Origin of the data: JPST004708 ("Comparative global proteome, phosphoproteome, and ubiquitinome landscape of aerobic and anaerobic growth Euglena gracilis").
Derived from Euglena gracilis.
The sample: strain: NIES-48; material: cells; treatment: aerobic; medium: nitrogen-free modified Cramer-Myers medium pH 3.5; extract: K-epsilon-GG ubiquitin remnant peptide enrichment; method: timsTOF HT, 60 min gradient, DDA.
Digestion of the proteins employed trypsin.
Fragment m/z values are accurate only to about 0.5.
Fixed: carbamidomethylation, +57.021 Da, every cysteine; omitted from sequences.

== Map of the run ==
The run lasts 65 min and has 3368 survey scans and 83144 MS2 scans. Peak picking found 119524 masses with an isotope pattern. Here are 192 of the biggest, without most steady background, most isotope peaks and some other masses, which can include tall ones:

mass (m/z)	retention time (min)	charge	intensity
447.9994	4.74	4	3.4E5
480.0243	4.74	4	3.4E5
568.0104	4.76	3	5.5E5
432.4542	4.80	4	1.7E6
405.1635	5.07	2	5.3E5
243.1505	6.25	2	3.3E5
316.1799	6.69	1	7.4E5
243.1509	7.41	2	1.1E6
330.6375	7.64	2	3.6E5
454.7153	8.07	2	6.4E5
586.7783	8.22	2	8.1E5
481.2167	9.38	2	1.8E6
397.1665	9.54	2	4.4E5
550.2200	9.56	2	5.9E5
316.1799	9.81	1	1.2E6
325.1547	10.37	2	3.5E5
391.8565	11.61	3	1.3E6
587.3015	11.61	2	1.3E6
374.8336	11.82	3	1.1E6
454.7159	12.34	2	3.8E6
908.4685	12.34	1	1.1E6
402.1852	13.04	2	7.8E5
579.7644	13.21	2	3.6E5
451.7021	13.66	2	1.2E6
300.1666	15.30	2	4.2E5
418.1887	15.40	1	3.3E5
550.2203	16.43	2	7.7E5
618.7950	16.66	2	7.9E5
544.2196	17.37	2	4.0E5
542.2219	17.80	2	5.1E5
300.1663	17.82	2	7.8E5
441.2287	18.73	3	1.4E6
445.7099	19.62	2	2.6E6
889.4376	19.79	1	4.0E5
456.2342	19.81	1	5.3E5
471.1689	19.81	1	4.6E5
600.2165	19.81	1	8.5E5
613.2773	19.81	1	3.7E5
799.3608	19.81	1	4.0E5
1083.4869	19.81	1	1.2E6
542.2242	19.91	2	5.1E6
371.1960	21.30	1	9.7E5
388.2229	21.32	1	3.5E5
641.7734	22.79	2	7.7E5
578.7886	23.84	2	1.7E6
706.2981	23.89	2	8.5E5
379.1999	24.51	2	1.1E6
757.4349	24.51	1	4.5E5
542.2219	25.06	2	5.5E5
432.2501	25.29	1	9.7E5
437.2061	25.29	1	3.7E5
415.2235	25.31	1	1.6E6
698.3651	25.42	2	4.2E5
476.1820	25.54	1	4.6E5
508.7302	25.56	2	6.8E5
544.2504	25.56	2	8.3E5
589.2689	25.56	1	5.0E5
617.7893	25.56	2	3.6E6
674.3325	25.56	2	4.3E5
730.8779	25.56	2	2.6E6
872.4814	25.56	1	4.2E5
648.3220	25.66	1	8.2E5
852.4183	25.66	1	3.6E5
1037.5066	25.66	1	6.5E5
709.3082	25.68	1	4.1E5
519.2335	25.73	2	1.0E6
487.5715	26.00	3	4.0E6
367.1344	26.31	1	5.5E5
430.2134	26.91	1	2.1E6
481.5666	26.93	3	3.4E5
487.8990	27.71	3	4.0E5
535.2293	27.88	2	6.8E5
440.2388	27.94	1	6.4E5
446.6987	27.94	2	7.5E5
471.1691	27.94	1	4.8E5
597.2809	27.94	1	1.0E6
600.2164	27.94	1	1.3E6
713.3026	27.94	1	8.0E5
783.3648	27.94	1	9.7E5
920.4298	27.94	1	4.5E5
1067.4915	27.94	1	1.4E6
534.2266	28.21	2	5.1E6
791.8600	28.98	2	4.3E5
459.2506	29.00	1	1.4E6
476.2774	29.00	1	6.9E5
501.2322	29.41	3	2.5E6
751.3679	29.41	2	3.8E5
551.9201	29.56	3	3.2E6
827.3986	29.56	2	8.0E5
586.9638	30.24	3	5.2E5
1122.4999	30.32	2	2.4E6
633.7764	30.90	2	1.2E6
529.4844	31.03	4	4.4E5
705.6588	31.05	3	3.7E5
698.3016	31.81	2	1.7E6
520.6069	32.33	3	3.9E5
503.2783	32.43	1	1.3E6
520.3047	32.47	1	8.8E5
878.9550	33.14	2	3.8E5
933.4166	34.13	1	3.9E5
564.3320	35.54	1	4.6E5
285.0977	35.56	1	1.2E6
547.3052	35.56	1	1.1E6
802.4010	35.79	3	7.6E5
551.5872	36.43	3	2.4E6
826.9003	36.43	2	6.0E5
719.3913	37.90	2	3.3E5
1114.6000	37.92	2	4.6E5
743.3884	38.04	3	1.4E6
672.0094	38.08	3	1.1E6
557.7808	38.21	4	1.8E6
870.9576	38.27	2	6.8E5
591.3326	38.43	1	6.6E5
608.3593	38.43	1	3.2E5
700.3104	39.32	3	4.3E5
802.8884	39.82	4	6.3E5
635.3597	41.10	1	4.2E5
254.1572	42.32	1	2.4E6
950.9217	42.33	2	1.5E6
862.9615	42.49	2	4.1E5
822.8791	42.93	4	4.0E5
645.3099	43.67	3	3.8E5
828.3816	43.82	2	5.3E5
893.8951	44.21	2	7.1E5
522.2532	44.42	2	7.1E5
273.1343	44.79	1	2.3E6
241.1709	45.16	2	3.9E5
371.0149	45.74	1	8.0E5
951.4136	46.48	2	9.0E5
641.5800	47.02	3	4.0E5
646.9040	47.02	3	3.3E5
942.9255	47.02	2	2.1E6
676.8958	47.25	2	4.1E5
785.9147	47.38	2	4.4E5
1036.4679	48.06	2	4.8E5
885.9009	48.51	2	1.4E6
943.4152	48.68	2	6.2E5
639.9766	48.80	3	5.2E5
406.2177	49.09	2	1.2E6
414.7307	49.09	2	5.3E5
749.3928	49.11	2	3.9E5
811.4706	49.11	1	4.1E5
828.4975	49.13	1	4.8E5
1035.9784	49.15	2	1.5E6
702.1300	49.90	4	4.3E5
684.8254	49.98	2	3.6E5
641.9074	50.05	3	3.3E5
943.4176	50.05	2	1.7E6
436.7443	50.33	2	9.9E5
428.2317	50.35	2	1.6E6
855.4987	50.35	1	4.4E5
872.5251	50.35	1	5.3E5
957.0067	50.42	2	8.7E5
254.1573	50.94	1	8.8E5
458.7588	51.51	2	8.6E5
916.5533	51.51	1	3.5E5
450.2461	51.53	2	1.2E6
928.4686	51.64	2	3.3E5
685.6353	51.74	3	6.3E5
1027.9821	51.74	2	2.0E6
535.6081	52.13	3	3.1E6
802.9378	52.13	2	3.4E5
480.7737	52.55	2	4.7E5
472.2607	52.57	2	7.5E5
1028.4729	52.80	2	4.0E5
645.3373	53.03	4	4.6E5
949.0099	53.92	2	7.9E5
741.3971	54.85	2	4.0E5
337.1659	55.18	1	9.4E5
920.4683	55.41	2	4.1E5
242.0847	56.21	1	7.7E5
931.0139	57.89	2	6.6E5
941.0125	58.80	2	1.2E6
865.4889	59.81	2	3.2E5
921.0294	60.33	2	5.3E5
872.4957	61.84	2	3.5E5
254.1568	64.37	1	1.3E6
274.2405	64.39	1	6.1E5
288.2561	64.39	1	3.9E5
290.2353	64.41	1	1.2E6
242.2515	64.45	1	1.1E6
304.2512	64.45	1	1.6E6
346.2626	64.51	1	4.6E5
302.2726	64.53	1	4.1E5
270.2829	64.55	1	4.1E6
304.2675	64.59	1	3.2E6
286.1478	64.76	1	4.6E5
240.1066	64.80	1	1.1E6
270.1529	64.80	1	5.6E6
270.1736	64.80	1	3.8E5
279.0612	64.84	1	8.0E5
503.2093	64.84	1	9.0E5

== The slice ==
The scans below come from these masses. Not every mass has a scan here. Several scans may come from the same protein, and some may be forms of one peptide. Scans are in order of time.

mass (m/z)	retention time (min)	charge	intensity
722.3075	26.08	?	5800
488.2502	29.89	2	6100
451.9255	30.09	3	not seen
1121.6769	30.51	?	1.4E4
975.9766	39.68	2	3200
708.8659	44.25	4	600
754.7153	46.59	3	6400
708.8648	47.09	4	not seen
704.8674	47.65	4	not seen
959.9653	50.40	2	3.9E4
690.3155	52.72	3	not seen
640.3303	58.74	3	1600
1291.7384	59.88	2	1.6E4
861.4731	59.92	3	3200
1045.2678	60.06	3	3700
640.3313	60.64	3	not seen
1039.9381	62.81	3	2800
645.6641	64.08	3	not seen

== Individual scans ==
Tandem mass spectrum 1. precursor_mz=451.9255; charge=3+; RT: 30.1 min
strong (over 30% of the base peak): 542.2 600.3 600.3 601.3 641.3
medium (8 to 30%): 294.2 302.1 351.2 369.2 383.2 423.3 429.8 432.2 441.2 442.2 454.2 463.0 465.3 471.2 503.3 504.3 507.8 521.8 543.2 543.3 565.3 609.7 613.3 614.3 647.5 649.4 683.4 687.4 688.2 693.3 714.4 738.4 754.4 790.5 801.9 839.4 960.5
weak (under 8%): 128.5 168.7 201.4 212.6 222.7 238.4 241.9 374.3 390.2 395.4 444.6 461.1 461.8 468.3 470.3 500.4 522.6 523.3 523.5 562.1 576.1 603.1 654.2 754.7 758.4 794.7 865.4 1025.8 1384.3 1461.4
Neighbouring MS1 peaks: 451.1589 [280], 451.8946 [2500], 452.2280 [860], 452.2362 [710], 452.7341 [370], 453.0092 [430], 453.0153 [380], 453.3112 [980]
Candidate peptides: not identified

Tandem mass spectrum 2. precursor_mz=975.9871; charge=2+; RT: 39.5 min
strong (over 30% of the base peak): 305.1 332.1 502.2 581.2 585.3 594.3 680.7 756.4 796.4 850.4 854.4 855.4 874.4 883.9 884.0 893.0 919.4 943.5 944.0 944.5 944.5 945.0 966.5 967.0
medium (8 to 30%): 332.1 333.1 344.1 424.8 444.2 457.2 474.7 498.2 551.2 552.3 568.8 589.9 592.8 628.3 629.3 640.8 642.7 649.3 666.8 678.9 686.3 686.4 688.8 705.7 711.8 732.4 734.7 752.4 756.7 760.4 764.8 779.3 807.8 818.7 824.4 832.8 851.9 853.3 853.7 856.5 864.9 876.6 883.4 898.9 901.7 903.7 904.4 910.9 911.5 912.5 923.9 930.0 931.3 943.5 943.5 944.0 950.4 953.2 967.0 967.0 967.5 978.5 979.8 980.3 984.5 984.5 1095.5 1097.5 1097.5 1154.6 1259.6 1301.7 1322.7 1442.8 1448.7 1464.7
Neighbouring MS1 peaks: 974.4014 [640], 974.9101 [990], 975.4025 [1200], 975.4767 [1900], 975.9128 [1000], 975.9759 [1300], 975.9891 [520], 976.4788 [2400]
Candidate peptides:
* LAM[Oxidation]NGM[Oxidation]FGLEVQSHVTGK (very likely)
Source protein: Light-harvesting complex I LH38 proteins (P08976, Euglena gracilis)
Ions assigned: y3 at 305.1 | y6 at 628.3 | y7 at 756.4 | y8 at 855.4 | y9 at 984.5 | y10 at 1097.5 | y11 at 1154.6 | y12 at 1301.7 | y13 at 1448.7 | y16++ at 884.0 | y17++ at 919.4 | b3 at 332.1 | b8 at 854.4 | b16++ at 874.4 | b7-H2O at 779.3 | parent-H2O++ at 967.0 | y8 13C at 856.5

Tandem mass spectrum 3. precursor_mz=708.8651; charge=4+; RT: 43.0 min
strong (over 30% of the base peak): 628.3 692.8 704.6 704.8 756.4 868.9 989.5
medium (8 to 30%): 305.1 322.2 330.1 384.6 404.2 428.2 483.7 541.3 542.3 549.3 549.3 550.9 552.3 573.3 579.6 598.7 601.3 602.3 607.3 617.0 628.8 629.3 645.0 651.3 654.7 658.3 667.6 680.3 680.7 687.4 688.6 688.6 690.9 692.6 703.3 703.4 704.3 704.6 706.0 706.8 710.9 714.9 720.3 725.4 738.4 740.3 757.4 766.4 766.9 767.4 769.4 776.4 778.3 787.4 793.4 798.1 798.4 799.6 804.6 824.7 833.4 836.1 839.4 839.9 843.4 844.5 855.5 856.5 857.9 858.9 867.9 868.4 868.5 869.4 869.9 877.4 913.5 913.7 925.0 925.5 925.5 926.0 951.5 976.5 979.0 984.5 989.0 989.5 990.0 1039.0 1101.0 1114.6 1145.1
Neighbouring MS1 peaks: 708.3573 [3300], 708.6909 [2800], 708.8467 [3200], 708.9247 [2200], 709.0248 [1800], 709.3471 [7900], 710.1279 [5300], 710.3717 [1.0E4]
Compared with scan 2, this peptide measures about 881.47 Da heavier. Recurring here: scan 2's y3, y6, y7, y8 and y9.
Candidate peptides:
* EAEIKNGRLAMNGM[Oxidation]FGLEVQSHVTGK (very likely)
* EAEIKNGRLAM[Oxidation]NGMFGLEVQSHVTGK (long shot)
The site of the modification is ambiguous.
Source protein: Light-harvesting complex I LH38 proteins (P08976, Euglena gracilis)
Ions assigned under the best match: y3 at 305.1 | y4 at 404.2 | y5 at 541.3 | y6 at 628.3 | y7 at 756.4 | y8 at 855.5 | y9 at 984.5 | b3 at 330.1 | b13++ at 692.8 | b14++ at 766.4 | b15++ at 839.9 | b16++ at 868.9 | b17++ at 925.0 | b18++ at 989.5 | b19++ at 1039.0 | y7-H2O at 738.4 | parent-H2O++++ at 704.6 | y7 13C at 757.4

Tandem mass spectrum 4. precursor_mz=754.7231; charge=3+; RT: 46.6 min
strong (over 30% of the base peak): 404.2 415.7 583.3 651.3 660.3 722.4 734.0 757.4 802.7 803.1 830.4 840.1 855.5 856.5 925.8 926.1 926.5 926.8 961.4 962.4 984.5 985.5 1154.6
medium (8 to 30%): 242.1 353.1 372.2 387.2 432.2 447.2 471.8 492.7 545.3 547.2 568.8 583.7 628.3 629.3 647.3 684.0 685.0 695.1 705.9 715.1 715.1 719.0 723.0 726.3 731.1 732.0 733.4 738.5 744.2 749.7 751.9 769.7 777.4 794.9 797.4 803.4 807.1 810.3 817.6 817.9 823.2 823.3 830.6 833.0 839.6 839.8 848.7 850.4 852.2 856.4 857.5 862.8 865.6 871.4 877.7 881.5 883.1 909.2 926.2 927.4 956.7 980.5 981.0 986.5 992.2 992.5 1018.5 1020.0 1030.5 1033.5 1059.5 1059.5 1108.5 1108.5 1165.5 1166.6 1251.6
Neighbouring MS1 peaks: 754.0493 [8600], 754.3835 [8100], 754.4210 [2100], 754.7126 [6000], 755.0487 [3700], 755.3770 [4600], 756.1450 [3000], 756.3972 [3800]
Against scan 2, this peptide measures about 311.19 Da heavier. The peaks in common include that scan's y6, y8, y9 and y11. Shifted by that mass, divided by the ion's charge: that scan's b8 to 1165.5 (b11 here), b16++ to 1030.5 (b19++ here).
Candidate peptides:
* NGRLAM[Oxidation]NGMFGLEVQSHVTGK (very likely)
* NGRLAMNGM[Oxidation]FGLEVQSHVTGK (long shot)
The site of the modification is ambiguous.
Source protein: Light-harvesting complex I LH38 proteins (P08976, Euglena gracilis)
Ions assigned under the best match: y4 at 404.2 | y6 at 628.3 | y8 at 855.5 | y9 at 984.5 | y11 at 1154.6 | y12++ at 651.3 | y15++ at 802.7 | b8 at 830.4 | b8++ at 415.7 | b9 at 961.4 | b10 at 1108.5 | b11 at 1165.5 | b11++ at 583.3 | b15++ at 817.9 | b19++ at 1030.5 | y4-NH3 or b7++ at 387.2 | y8 13C at 856.4 | b9 13C at 962.4 | y9 13C at 985.5 | b11 13C at 1166.6

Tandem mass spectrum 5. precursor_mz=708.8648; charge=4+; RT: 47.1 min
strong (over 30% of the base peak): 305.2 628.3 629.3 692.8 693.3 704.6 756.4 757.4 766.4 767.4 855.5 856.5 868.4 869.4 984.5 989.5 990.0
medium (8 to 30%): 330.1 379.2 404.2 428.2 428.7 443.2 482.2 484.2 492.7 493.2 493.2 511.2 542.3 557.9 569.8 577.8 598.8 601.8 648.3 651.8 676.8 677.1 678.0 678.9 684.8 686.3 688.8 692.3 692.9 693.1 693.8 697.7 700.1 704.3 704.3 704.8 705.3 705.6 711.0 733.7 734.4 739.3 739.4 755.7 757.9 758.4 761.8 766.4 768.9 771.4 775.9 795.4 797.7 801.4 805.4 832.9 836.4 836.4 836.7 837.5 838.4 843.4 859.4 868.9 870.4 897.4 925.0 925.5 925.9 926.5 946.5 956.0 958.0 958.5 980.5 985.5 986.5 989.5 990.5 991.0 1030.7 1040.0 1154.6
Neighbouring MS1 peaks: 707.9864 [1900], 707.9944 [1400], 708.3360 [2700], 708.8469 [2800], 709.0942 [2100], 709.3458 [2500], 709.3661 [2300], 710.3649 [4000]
Same precursor as scan 3, but 4 min later. Recurring here: scan 3's b17++, b18++, y3, y4, y6, y7, y8 and y9.
Candidate peptides:
* EAEIKNGRLAMNGM[Oxidation]FGLEVQSHVTGK (likely)
* EAEIKNGRLAM[Oxidation]NGMFGLEVQSHVTGK (long shot)
The site of the modification is ambiguous.
Source protein: Light-harvesting complex I LH38 proteins (P08976, Euglena gracilis)
Ions assigned under the best match: y3 at 305.2 | y4 at 404.2 | y6 at 628.3 | y7 at 756.4 | y8 at 855.5 | y9 at 984.5 | y11 at 1154.6 | b3 at 330.1 | b4 at 443.2 | b13++ at 692.8 | b14++ at 766.4 | b16++ at 868.4 | b17++ at 925.0 | b18++ at 989.5 | y7-NH3 at 739.3 | y8-NH3 at 838.4 | parent-H2O++++ at 704.6 | y6 13C at 629.3 | y7 13C at 757.4 | y8 13C at 856.5 | y9 13C at 985.5

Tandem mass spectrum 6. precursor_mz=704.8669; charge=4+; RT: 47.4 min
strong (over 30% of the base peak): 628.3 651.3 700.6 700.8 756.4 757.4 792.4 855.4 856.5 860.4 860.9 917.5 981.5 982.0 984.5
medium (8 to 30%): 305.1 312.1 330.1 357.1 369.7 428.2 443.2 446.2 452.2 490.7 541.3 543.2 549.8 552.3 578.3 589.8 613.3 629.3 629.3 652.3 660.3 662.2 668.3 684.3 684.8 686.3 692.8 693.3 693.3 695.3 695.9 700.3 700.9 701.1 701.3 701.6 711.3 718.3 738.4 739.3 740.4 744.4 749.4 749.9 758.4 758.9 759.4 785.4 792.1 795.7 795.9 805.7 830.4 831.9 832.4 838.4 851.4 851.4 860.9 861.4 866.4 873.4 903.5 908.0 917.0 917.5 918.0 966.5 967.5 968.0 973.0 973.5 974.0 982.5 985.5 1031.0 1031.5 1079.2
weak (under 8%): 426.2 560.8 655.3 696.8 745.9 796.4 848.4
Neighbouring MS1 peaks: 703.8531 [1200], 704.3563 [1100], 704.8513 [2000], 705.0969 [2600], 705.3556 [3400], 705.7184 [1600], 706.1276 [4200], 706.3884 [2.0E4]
Compared with scan 3, the neutral mass is about 15.99 Da lighter. Shared peaks include that scan's b3, y3, y5, y6, y7, y8 and y9. Moved by the same mass, divided by the ion's charge: scan 3's b15++ to 831.9, b17++ to 917.5, b18++ to 982.0, b19++ to 1031.0.
Candidate peptides:
* EAEIKNGRLAMNGMFGLEVQSHVTGK (near certain)
Source protein: Light-harvesting complex I LH38 proteins (P08976, Euglena gracilis)
Ions assigned: y3 at 305.1 | y5 at 541.3 | y6 at 628.3 | y7 at 756.4 | y8 at 855.4 | y9 at 984.5 | y12++ at 651.3 | y14++ at 745.9 | y17++ at 903.5 | y22+++ at 792.4 | b3 at 330.1 | b4 at 443.2 | b15++ at 831.9 | b16++ at 860.4 | b17++ at 917.5 | b18++ at 982.0 | b19++ at 1031.0 | b3-H2O at 312.1 | b4-NH3 at 426.2 | parent-H2O++++ at 700.6 | y6 13C at 629.3 | y7 13C at 757.4 | y8 13C at 856.5 | y9 13C at 985.5

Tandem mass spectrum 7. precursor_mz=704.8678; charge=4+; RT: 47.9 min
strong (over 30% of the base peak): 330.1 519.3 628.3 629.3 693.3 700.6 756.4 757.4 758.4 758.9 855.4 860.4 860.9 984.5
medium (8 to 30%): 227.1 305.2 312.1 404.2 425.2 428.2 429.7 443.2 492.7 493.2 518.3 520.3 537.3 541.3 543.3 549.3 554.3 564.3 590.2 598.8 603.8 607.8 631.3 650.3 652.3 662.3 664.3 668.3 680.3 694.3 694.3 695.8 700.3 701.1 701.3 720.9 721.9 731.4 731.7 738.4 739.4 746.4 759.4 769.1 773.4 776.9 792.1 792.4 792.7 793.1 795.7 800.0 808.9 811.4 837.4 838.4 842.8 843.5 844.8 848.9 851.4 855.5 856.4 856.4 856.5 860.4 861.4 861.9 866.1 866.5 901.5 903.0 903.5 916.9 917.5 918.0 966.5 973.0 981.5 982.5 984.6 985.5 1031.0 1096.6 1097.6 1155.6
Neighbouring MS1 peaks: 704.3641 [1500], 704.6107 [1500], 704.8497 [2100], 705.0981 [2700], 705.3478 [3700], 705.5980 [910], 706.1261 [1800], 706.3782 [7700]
Same precursor as scan 6. Recurring here: that scan's b19++, y3, y5, y6, y7, y8, y9 and y17++.
Candidate peptides:
* EAEIKNGRLAMNGMFGLEVQSHVTGK (very likely)
Source protein: Light-harvesting complex I LH38 proteins (P08976, Euglena gracilis)
Ions assigned: y3 at 305.2 | y4 at 404.2 | y5 at 541.3 | y6 at 628.3 | y7 at 756.4 | y8 at 855.4 | y9 at 984.5 | y10 at 1097.6 | y17++ at 903.5 | b3 at 330.1 | b4 at 443.2 | b12++ at 664.3 | b13++ at 693.3 | b14++ at 758.4 | b16++ at 860.4 | b17++ at 916.9 | b18++ at 981.5 | b19++ at 1031.0 | y7-H2O at 738.4 | y7-NH3 at 739.4 | y8-H2O at 837.4 | y9-H2O at 966.5 | b3-H2O at 312.1 | b4-H2O at 425.2 | b5-NH3 at 554.3 | b6-NH3 at 668.3 | parent-H2O++++ at 700.6 | y7 13C at 757.4

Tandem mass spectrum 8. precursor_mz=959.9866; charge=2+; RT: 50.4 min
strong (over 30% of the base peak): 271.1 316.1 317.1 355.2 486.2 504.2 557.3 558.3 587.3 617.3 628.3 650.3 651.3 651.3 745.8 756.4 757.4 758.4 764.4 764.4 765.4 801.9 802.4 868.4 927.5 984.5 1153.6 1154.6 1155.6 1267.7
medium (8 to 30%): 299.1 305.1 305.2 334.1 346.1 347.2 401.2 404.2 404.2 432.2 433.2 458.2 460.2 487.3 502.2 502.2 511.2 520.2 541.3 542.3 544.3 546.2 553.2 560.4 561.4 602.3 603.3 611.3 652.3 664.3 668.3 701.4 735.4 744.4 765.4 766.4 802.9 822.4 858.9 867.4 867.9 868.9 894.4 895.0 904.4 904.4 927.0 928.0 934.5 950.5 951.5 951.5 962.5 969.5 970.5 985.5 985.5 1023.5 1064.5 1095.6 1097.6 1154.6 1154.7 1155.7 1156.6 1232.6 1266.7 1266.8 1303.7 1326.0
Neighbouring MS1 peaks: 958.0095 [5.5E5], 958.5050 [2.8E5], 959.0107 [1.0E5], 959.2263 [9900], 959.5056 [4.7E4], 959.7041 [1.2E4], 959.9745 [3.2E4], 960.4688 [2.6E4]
Relative to scan 2, this peptide measures about 32.00 Da lighter. The peaks in common include that scan's y3, y6, y7, y9, y10 and y11. Shifted by that mass, divided by the ion's charge: scan 2's b8 to 822.4, y16++ to 867.9.
Candidate peptides:
* LAMNGMFGLEVQSHVTGK (near certain)
Source protein: Light-harvesting complex I LH38 proteins (P08976, Euglena gracilis)
Ions assigned: y3 at 305.1 | y4 at 404.2 | y5 at 541.3 | y6 at 628.3 | y7 at 756.4 | y9 at 984.5 | y10 at 1097.6 | y11 at 1154.6 | y12++ at 651.3 | y14++ at 745.8 | y15++ at 802.4 | y16++ at 867.9 | b3 at 316.1 | b5 at 487.3 | b7 at 765.4 | b8 at 822.4 | b10 at 1064.5 | b14++ at 758.4 | y6-NH3 at 611.3 | y9 13C at 985.5

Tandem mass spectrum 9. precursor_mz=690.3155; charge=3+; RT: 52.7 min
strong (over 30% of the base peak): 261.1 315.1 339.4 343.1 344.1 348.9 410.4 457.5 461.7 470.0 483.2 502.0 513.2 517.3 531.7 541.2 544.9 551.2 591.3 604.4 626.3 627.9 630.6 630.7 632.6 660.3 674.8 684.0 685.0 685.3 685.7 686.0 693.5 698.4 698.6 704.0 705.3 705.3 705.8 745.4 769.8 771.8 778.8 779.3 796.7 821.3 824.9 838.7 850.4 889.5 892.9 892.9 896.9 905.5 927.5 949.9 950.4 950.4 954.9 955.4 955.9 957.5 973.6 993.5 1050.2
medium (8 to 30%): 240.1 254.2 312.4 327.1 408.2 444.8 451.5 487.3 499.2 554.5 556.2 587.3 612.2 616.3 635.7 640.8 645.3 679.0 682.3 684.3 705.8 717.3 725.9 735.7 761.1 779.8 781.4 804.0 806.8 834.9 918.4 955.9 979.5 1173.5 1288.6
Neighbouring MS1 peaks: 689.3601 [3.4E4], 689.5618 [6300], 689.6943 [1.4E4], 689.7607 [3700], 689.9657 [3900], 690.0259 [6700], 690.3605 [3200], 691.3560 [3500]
Candidate peptides: unidentified

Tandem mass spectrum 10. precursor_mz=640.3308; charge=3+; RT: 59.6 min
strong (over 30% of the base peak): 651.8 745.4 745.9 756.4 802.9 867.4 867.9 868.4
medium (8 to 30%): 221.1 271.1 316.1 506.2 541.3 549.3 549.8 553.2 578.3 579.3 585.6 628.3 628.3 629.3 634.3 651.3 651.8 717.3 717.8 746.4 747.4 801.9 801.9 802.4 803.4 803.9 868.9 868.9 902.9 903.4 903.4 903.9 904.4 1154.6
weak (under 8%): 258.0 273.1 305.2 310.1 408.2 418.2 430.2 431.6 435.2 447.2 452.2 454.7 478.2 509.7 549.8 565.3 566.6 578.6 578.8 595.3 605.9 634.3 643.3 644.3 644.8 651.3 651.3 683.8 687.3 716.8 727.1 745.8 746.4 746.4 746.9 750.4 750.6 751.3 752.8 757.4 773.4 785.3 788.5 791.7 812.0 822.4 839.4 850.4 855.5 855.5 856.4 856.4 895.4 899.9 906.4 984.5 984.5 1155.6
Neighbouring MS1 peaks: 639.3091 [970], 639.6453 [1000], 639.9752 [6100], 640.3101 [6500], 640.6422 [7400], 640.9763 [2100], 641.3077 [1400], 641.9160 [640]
The same neutral mass as scan 8, in a different charge state, but 9 min later. Recurring here: that scan's y5, y6, y7, y9, y11, y14++, y15++ and y16++.
Candidate peptides:
* LAMNGMFGLEVQSHVTGK (likely)
* LAMIGMFGLEVQSHVTGK at M+1 (long shot)
Different peptides fit this precursor.
Source protein: Light-harvesting complex I LH38 proteins (P08976, Euglena gracilis), if the peptide is right
Ions assigned under the best match: y3 at 305.2 | y5 at 541.3 | y5++ at 271.1 | y6 at 628.3 | y7 at 756.4 | y8 at 855.5 | y9 at 984.5 | y10++ at 549.3 | y11 at 1154.6 | y11++ at 578.3 | y12++ at 651.8 | y13++ at 717.3 | y14++ at 745.4 | y15++ at 802.4 | y16++ at 867.9 | y17++ at 903.4 | b3 at 316.1 | b4 at 430.2 | b8 at 822.4 | parent-H2O+++ at 634.3 | y7 13C at 757.4 | y11 13C at 1155.6

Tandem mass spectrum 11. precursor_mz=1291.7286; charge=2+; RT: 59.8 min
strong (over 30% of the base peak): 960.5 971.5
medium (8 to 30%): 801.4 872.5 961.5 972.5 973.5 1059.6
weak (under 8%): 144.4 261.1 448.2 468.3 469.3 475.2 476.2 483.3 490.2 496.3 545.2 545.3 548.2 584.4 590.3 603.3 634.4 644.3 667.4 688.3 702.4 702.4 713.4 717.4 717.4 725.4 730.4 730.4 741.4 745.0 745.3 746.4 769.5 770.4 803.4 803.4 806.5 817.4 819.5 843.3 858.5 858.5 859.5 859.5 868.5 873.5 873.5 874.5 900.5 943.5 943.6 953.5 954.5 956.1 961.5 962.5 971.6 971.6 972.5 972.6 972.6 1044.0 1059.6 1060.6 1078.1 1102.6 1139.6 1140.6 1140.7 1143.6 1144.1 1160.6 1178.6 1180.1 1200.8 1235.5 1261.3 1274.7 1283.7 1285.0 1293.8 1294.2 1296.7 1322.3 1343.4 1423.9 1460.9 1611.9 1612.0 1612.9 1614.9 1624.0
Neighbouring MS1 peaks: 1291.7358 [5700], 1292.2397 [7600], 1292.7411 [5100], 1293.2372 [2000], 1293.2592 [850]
Candidate peptides:
* LLGVLSM[Oxidation]AAVPAGLITVPFIENVNK (near certain)
Source protein: Cytochrome b6-f complex subunit 4, chloroplastic (petD, Q84TU6, Euglena gracilis)
Ions assigned: y2 at 261.1 | y5 at 603.3 | y8 at 960.5 | y9 at 1059.6 | y10 at 1160.6 | y15 at 1612.0 | y15++ at 806.5 | b5 at 496.3 | b7 at 730.4 | b8 at 801.4 | b9 at 872.5 | b10 at 971.5 | b12 at 1139.6 | y10-NH3 at 1143.6 | b10-H2O at 953.5 | a5 at 468.3 | a7 at 702.4 | b9 13C at 873.5 | y8 13C at 961.5 | y9 13C at 1060.6 | b12 13C at 1140.6 | y15 13C at 1612.9

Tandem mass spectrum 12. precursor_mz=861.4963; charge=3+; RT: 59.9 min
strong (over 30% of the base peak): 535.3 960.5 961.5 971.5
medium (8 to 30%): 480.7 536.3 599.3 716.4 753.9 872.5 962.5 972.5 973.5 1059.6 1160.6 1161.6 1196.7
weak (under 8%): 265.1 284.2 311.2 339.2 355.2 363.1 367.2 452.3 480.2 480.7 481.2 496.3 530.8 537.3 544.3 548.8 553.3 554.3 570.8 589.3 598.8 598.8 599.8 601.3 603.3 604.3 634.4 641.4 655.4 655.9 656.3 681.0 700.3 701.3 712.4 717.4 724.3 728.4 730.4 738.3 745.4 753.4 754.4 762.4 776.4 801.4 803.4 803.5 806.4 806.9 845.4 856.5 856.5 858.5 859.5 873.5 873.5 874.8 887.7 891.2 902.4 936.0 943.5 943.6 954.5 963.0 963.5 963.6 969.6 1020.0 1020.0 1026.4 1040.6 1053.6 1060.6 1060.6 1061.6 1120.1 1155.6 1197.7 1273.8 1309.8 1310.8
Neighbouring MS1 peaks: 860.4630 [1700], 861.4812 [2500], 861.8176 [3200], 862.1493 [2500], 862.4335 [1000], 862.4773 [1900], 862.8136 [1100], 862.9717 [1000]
Same neutral mass as scan 11, in a different charge state and at about the same time. The peaks in common include scan 11's b8, b9, b10, y5, y8, y9, y10 and y15++.
Candidate peptides:
* LLGVLSM[Oxidation]AAVPAGLITVPFIENVNK (near certain)
Source protein: Cytochrome b6-f complex subunit 4, chloroplastic (petD, Q84TU6, Euglena gracilis)
Ions assigned: y5 at 603.3 | y6 at 716.4 | y8 at 960.5 | y8++ at 480.7 | y9 at 1059.6 | y10 at 1160.6 | y11 at 1273.8 | y15++ at 806.4 | b3 at 284.2 | b5 at 496.3 | b7 at 730.4 | b8 at 801.4 | b9 at 872.5 | b10 at 971.5 | b11++ at 535.3 | b13 at 1196.7 | b13++ at 599.3 | b14 at 1309.8 | b14++ at 655.4 | b16++ at 762.4 | y7-H2O at 845.4 | b16-H2O++ or b16-NH3++ at 753.9 | y5 13C at 604.3 | y6 13C at 717.4 | b9 13C at 873.5 | y8 13C at 961.5 | b10 13C at 972.5 | y9 13C at 1060.6 | b13 13C at 1197.7

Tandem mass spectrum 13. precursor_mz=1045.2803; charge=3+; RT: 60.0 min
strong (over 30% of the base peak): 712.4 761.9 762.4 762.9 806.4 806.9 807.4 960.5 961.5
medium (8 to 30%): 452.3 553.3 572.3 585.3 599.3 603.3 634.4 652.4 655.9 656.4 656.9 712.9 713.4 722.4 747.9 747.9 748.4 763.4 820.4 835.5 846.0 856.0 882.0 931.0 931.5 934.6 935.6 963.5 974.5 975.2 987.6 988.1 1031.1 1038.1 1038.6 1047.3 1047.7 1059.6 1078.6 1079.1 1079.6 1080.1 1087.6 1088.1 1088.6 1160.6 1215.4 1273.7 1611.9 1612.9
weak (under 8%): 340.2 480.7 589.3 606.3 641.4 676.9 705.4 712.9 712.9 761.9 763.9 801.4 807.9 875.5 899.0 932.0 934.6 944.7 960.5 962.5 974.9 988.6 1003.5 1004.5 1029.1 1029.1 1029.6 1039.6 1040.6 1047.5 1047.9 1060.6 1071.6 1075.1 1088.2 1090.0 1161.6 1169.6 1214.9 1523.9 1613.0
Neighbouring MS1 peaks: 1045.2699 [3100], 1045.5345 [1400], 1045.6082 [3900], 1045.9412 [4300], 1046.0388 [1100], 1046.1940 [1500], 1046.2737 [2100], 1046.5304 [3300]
Against scan 12, this peptide measures about 551.35 Da heavier. Shared peaks include that scan's y5, y8, y8++, y9, y10, y11 and y15++. Shifted by that mass, divided by the ion's charge: scan 12's b3 to 835.5 (b8 here), b5 to 1047.7 (b10 here), b14++ to 931.0 (b19++ here), b16++ to 1038.1 (b21++ here).
Candidate peptides:
* VIPNKLLGVLSM[Oxidation]AAVPAGLITVPFIENVNK (very likely)
Source protein: Cytochrome b6-f complex subunit 4, chloroplastic (petD, Q84TU6, Euglena gracilis)
Ions assigned: y5 at 603.3 | y8 at 960.5 | y8++ at 480.7 | y9 at 1059.6 | y10 at 1160.6 | y11 at 1273.7 | y13++ at 722.4 | y15 at 1611.9 | y15++ at 806.4 | y16++ at 856.0 | b8 at 835.5 | b9 at 934.6 | b10 at 1047.7 | b12++ at 641.4 | b13++ at 676.9 | b14++ at 712.4 | b15++ at 761.9 | b17++ at 846.0 | b19++ at 931.0 | b20++ at 988.1 | b21++ at 1038.1 | b22++ at 1087.6 | y5-H2O at 585.3 | b21-H2O++ at 1029.1 | b22-H2O++ at 1078.6 | y9 13C at 1060.6 | y10 13C at 1161.6 | y15 13C at 1612.9

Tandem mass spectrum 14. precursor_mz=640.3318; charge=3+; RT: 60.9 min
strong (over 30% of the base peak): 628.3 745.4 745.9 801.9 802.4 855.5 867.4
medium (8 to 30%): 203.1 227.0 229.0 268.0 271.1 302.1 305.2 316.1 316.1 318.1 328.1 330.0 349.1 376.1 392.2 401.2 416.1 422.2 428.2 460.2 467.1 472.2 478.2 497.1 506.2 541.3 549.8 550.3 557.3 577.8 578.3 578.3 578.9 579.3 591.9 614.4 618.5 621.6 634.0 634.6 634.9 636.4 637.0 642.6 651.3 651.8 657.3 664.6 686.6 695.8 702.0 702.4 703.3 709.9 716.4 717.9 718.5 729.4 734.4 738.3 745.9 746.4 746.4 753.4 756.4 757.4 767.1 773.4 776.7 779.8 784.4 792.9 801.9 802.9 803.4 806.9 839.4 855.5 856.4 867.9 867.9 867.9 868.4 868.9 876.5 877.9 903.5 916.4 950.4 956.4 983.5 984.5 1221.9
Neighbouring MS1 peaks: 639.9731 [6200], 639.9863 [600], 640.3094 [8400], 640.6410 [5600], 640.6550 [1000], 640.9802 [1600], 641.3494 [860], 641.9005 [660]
Candidate peptides:
* LAMIGMFGLEVQSHVTGK at M+1 (likely)
* LAMNGMFGLEVQSHVTGK (long shot)
Different peptides fit this precursor.
Source protein: Chloroplast light-harvesting complex I protein Lhca1 (A4QPI5, Euglena gracilis), if the peptide is right
Ions assigned under the best match: y3 at 305.2 | y5 at 541.3 | y6 at 628.3 | y7 at 756.4 | y8 at 855.5 | y9 at 984.5 | y11++ at 577.8 | y12++ at 651.3 | y14++ at 745.4 | y15++ at 801.9 | y16++ at 867.4 | b3 at 316.1 | y7-H2O at 738.3

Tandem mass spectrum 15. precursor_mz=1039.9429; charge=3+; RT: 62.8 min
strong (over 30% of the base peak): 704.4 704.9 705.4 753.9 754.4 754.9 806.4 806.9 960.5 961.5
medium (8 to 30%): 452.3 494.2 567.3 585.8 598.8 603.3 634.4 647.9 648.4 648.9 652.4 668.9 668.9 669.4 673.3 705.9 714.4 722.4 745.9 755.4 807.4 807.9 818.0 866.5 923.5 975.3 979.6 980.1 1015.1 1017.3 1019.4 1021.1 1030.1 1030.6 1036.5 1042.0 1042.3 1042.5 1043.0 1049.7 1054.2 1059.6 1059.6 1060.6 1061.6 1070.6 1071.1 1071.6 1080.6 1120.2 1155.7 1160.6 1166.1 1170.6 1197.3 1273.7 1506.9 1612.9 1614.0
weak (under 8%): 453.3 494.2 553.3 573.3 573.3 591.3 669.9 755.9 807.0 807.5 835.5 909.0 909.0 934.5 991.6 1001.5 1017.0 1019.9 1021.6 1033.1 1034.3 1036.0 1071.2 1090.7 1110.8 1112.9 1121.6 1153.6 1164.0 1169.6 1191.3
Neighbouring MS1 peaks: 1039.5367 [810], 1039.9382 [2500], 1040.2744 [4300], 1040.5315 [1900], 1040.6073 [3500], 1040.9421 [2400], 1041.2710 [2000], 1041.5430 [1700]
Relative to scan 13, the neutral mass is about 16.01 Da lighter. The peaks in common include that scan's b9, y5, y8, y9, y10, y11, y13++ and y15++. Shifted by that mass, divided by the ion's charge: that scan's b13++ to 668.9, b14++ to 704.4, b15++ to 753.9, b20++ to 980.1, b21++ to 1030.1.
Candidate peptides:
* VIPNKLLGVLSMAAVPAGLITVPFIENVNK (very likely)
Source protein: Cytochrome b6-f complex subunit 4, chloroplastic (petD, Q84TU6, Euglena gracilis)
Ions assigned: y5 at 603.3 | y8 at 960.5 | y9 at 1059.6 | y10 at 1160.6 | y11 at 1273.7 | y13++ at 722.4 | y15++ at 806.4 | y20++ at 1036.5 | y23++ at 1170.6 | b8 at 835.5 | b9 at 934.5 | b13++ at 668.9 | b14++ at 704.4 | b15 at 1506.9 | b15++ at 753.9 | b18++ at 866.5 | b19++ at 923.5 | b20++ at 980.1 | b21++ at 1030.1 | y9-NH3 at 1042.5 | b6-NH3 at 648.4 | y8 13C at 961.5 | y9 13C at 1060.6

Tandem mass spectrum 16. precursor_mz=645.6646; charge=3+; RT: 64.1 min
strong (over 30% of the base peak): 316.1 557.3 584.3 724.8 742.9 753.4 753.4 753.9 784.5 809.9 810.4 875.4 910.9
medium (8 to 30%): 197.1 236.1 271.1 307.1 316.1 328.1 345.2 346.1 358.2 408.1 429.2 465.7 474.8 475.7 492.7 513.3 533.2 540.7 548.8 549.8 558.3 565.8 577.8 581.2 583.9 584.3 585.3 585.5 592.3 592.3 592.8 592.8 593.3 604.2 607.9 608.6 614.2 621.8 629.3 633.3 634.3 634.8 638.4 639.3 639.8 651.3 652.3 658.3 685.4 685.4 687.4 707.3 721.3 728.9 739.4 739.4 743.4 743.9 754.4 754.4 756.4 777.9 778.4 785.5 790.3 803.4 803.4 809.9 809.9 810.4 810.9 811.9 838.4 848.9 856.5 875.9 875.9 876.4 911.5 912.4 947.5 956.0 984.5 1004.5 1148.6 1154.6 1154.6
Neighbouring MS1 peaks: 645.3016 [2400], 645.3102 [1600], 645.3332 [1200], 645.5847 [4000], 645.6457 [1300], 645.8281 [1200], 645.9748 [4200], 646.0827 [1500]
Against scan 2, the neutral mass is about 15.99 Da lighter. Shared peaks include that scan's y7, y9 and y11. Shifted by that mass, divided by the ion's charge: scan 2's b3 to 316.1, b8 to 838.4, y16++ to 875.9, y17++ to 911.5.
Candidate peptides:
* LAMNGM[Oxidation]FGLEVQSHVTGK (very likely)
Source protein: Light-harvesting complex I LH38 proteins (P08976, Euglena gracilis)
Ions assigned: y7 at 756.4 | y9 at 984.5 | y9++ at 492.7 | y11 at 1154.6 | y11++ at 577.8 | y12++ at 651.3 | y13++ at 724.8 | y14++ at 753.9 | y15++ at 810.4 | y16++ at 875.9 | y16+++ at 584.3 | y17++ at 911.5 | b3 at 316.1 | b6 at 634.3 | b8 at 838.4 | parent-H2O+++ at 639.8

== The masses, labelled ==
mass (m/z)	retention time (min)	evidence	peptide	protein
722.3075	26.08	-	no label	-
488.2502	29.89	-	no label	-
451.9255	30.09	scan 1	no label	-
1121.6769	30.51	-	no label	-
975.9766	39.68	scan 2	LAM[Oxidation]NGM[Oxidation]FGLEVQSHVTGK	Light-harvesting complex I LH38 proteins (P08976)
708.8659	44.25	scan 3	EAEIKNGRLAMNGM[Oxidation]FGLEVQSHVTGK (site uncertain)	Light-harvesting complex I LH38 proteins (P08976)
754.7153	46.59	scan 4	NGRLAM[Oxidation]NGMFGLEVQSHVTGK (site uncertain)	Light-harvesting complex I LH38 proteins (P08976)
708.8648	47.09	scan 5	EAEIKNGRLAMNGM[Oxidation]FGLEVQSHVTGK (site uncertain)	Light-harvesting complex I LH38 proteins (P08976)
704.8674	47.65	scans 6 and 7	EAEIKNGRLAMNGMFGLEVQSHVTGK	Light-harvesting complex I LH38 proteins (P08976)
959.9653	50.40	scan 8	LAMNGMFGLEVQSHVTGK	Light-harvesting complex I LH38 proteins (P08976)
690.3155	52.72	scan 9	no label	-
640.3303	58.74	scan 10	LAMNGMFGLEVQSHVTGK (uncertain)	Light-harvesting complex I LH38 proteins (P08976), if the peptide is right
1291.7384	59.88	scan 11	LLGVLSM[Oxidation]AAVPAGLITVPFIENVNK	petD
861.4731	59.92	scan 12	LLGVLSM[Oxidation]AAVPAGLITVPFIENVNK	petD
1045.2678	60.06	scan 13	VIPNKLLGVLSM[Oxidation]AAVPAGLITVPFIENVNK	petD
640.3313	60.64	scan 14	LAMIGMFGLEVQSHVTGK at M+1 (uncertain)	Chloroplast light-harvesting complex I protein Lhca1 (A4QPI5), if the peptide is right
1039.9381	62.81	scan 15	VIPNKLLGVLSMAAVPAGLITVPFIENVNK	petD
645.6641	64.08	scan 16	LAMNGM[Oxidation]FGLEVQSHVTGK	Light-harvesting complex I LH38 proteins (P08976)

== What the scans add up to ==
- Scans 2, 3, 4, 5, 6, 7, 8 and 16: 3 peptides of Light-harvesting complex I LH38 proteins (P08976, Euglena gracilis). These scans cover residues 497-522 of its 530 residues. Scan 10 may belong here too.
- Scans 11, 12, 13 and 15: 2 peptides of Cytochrome b6-f complex subunit 4, chloroplastic (petD, Q84TU6, Euglena gracilis). These scans cover residues 103-132 of its 173 residues.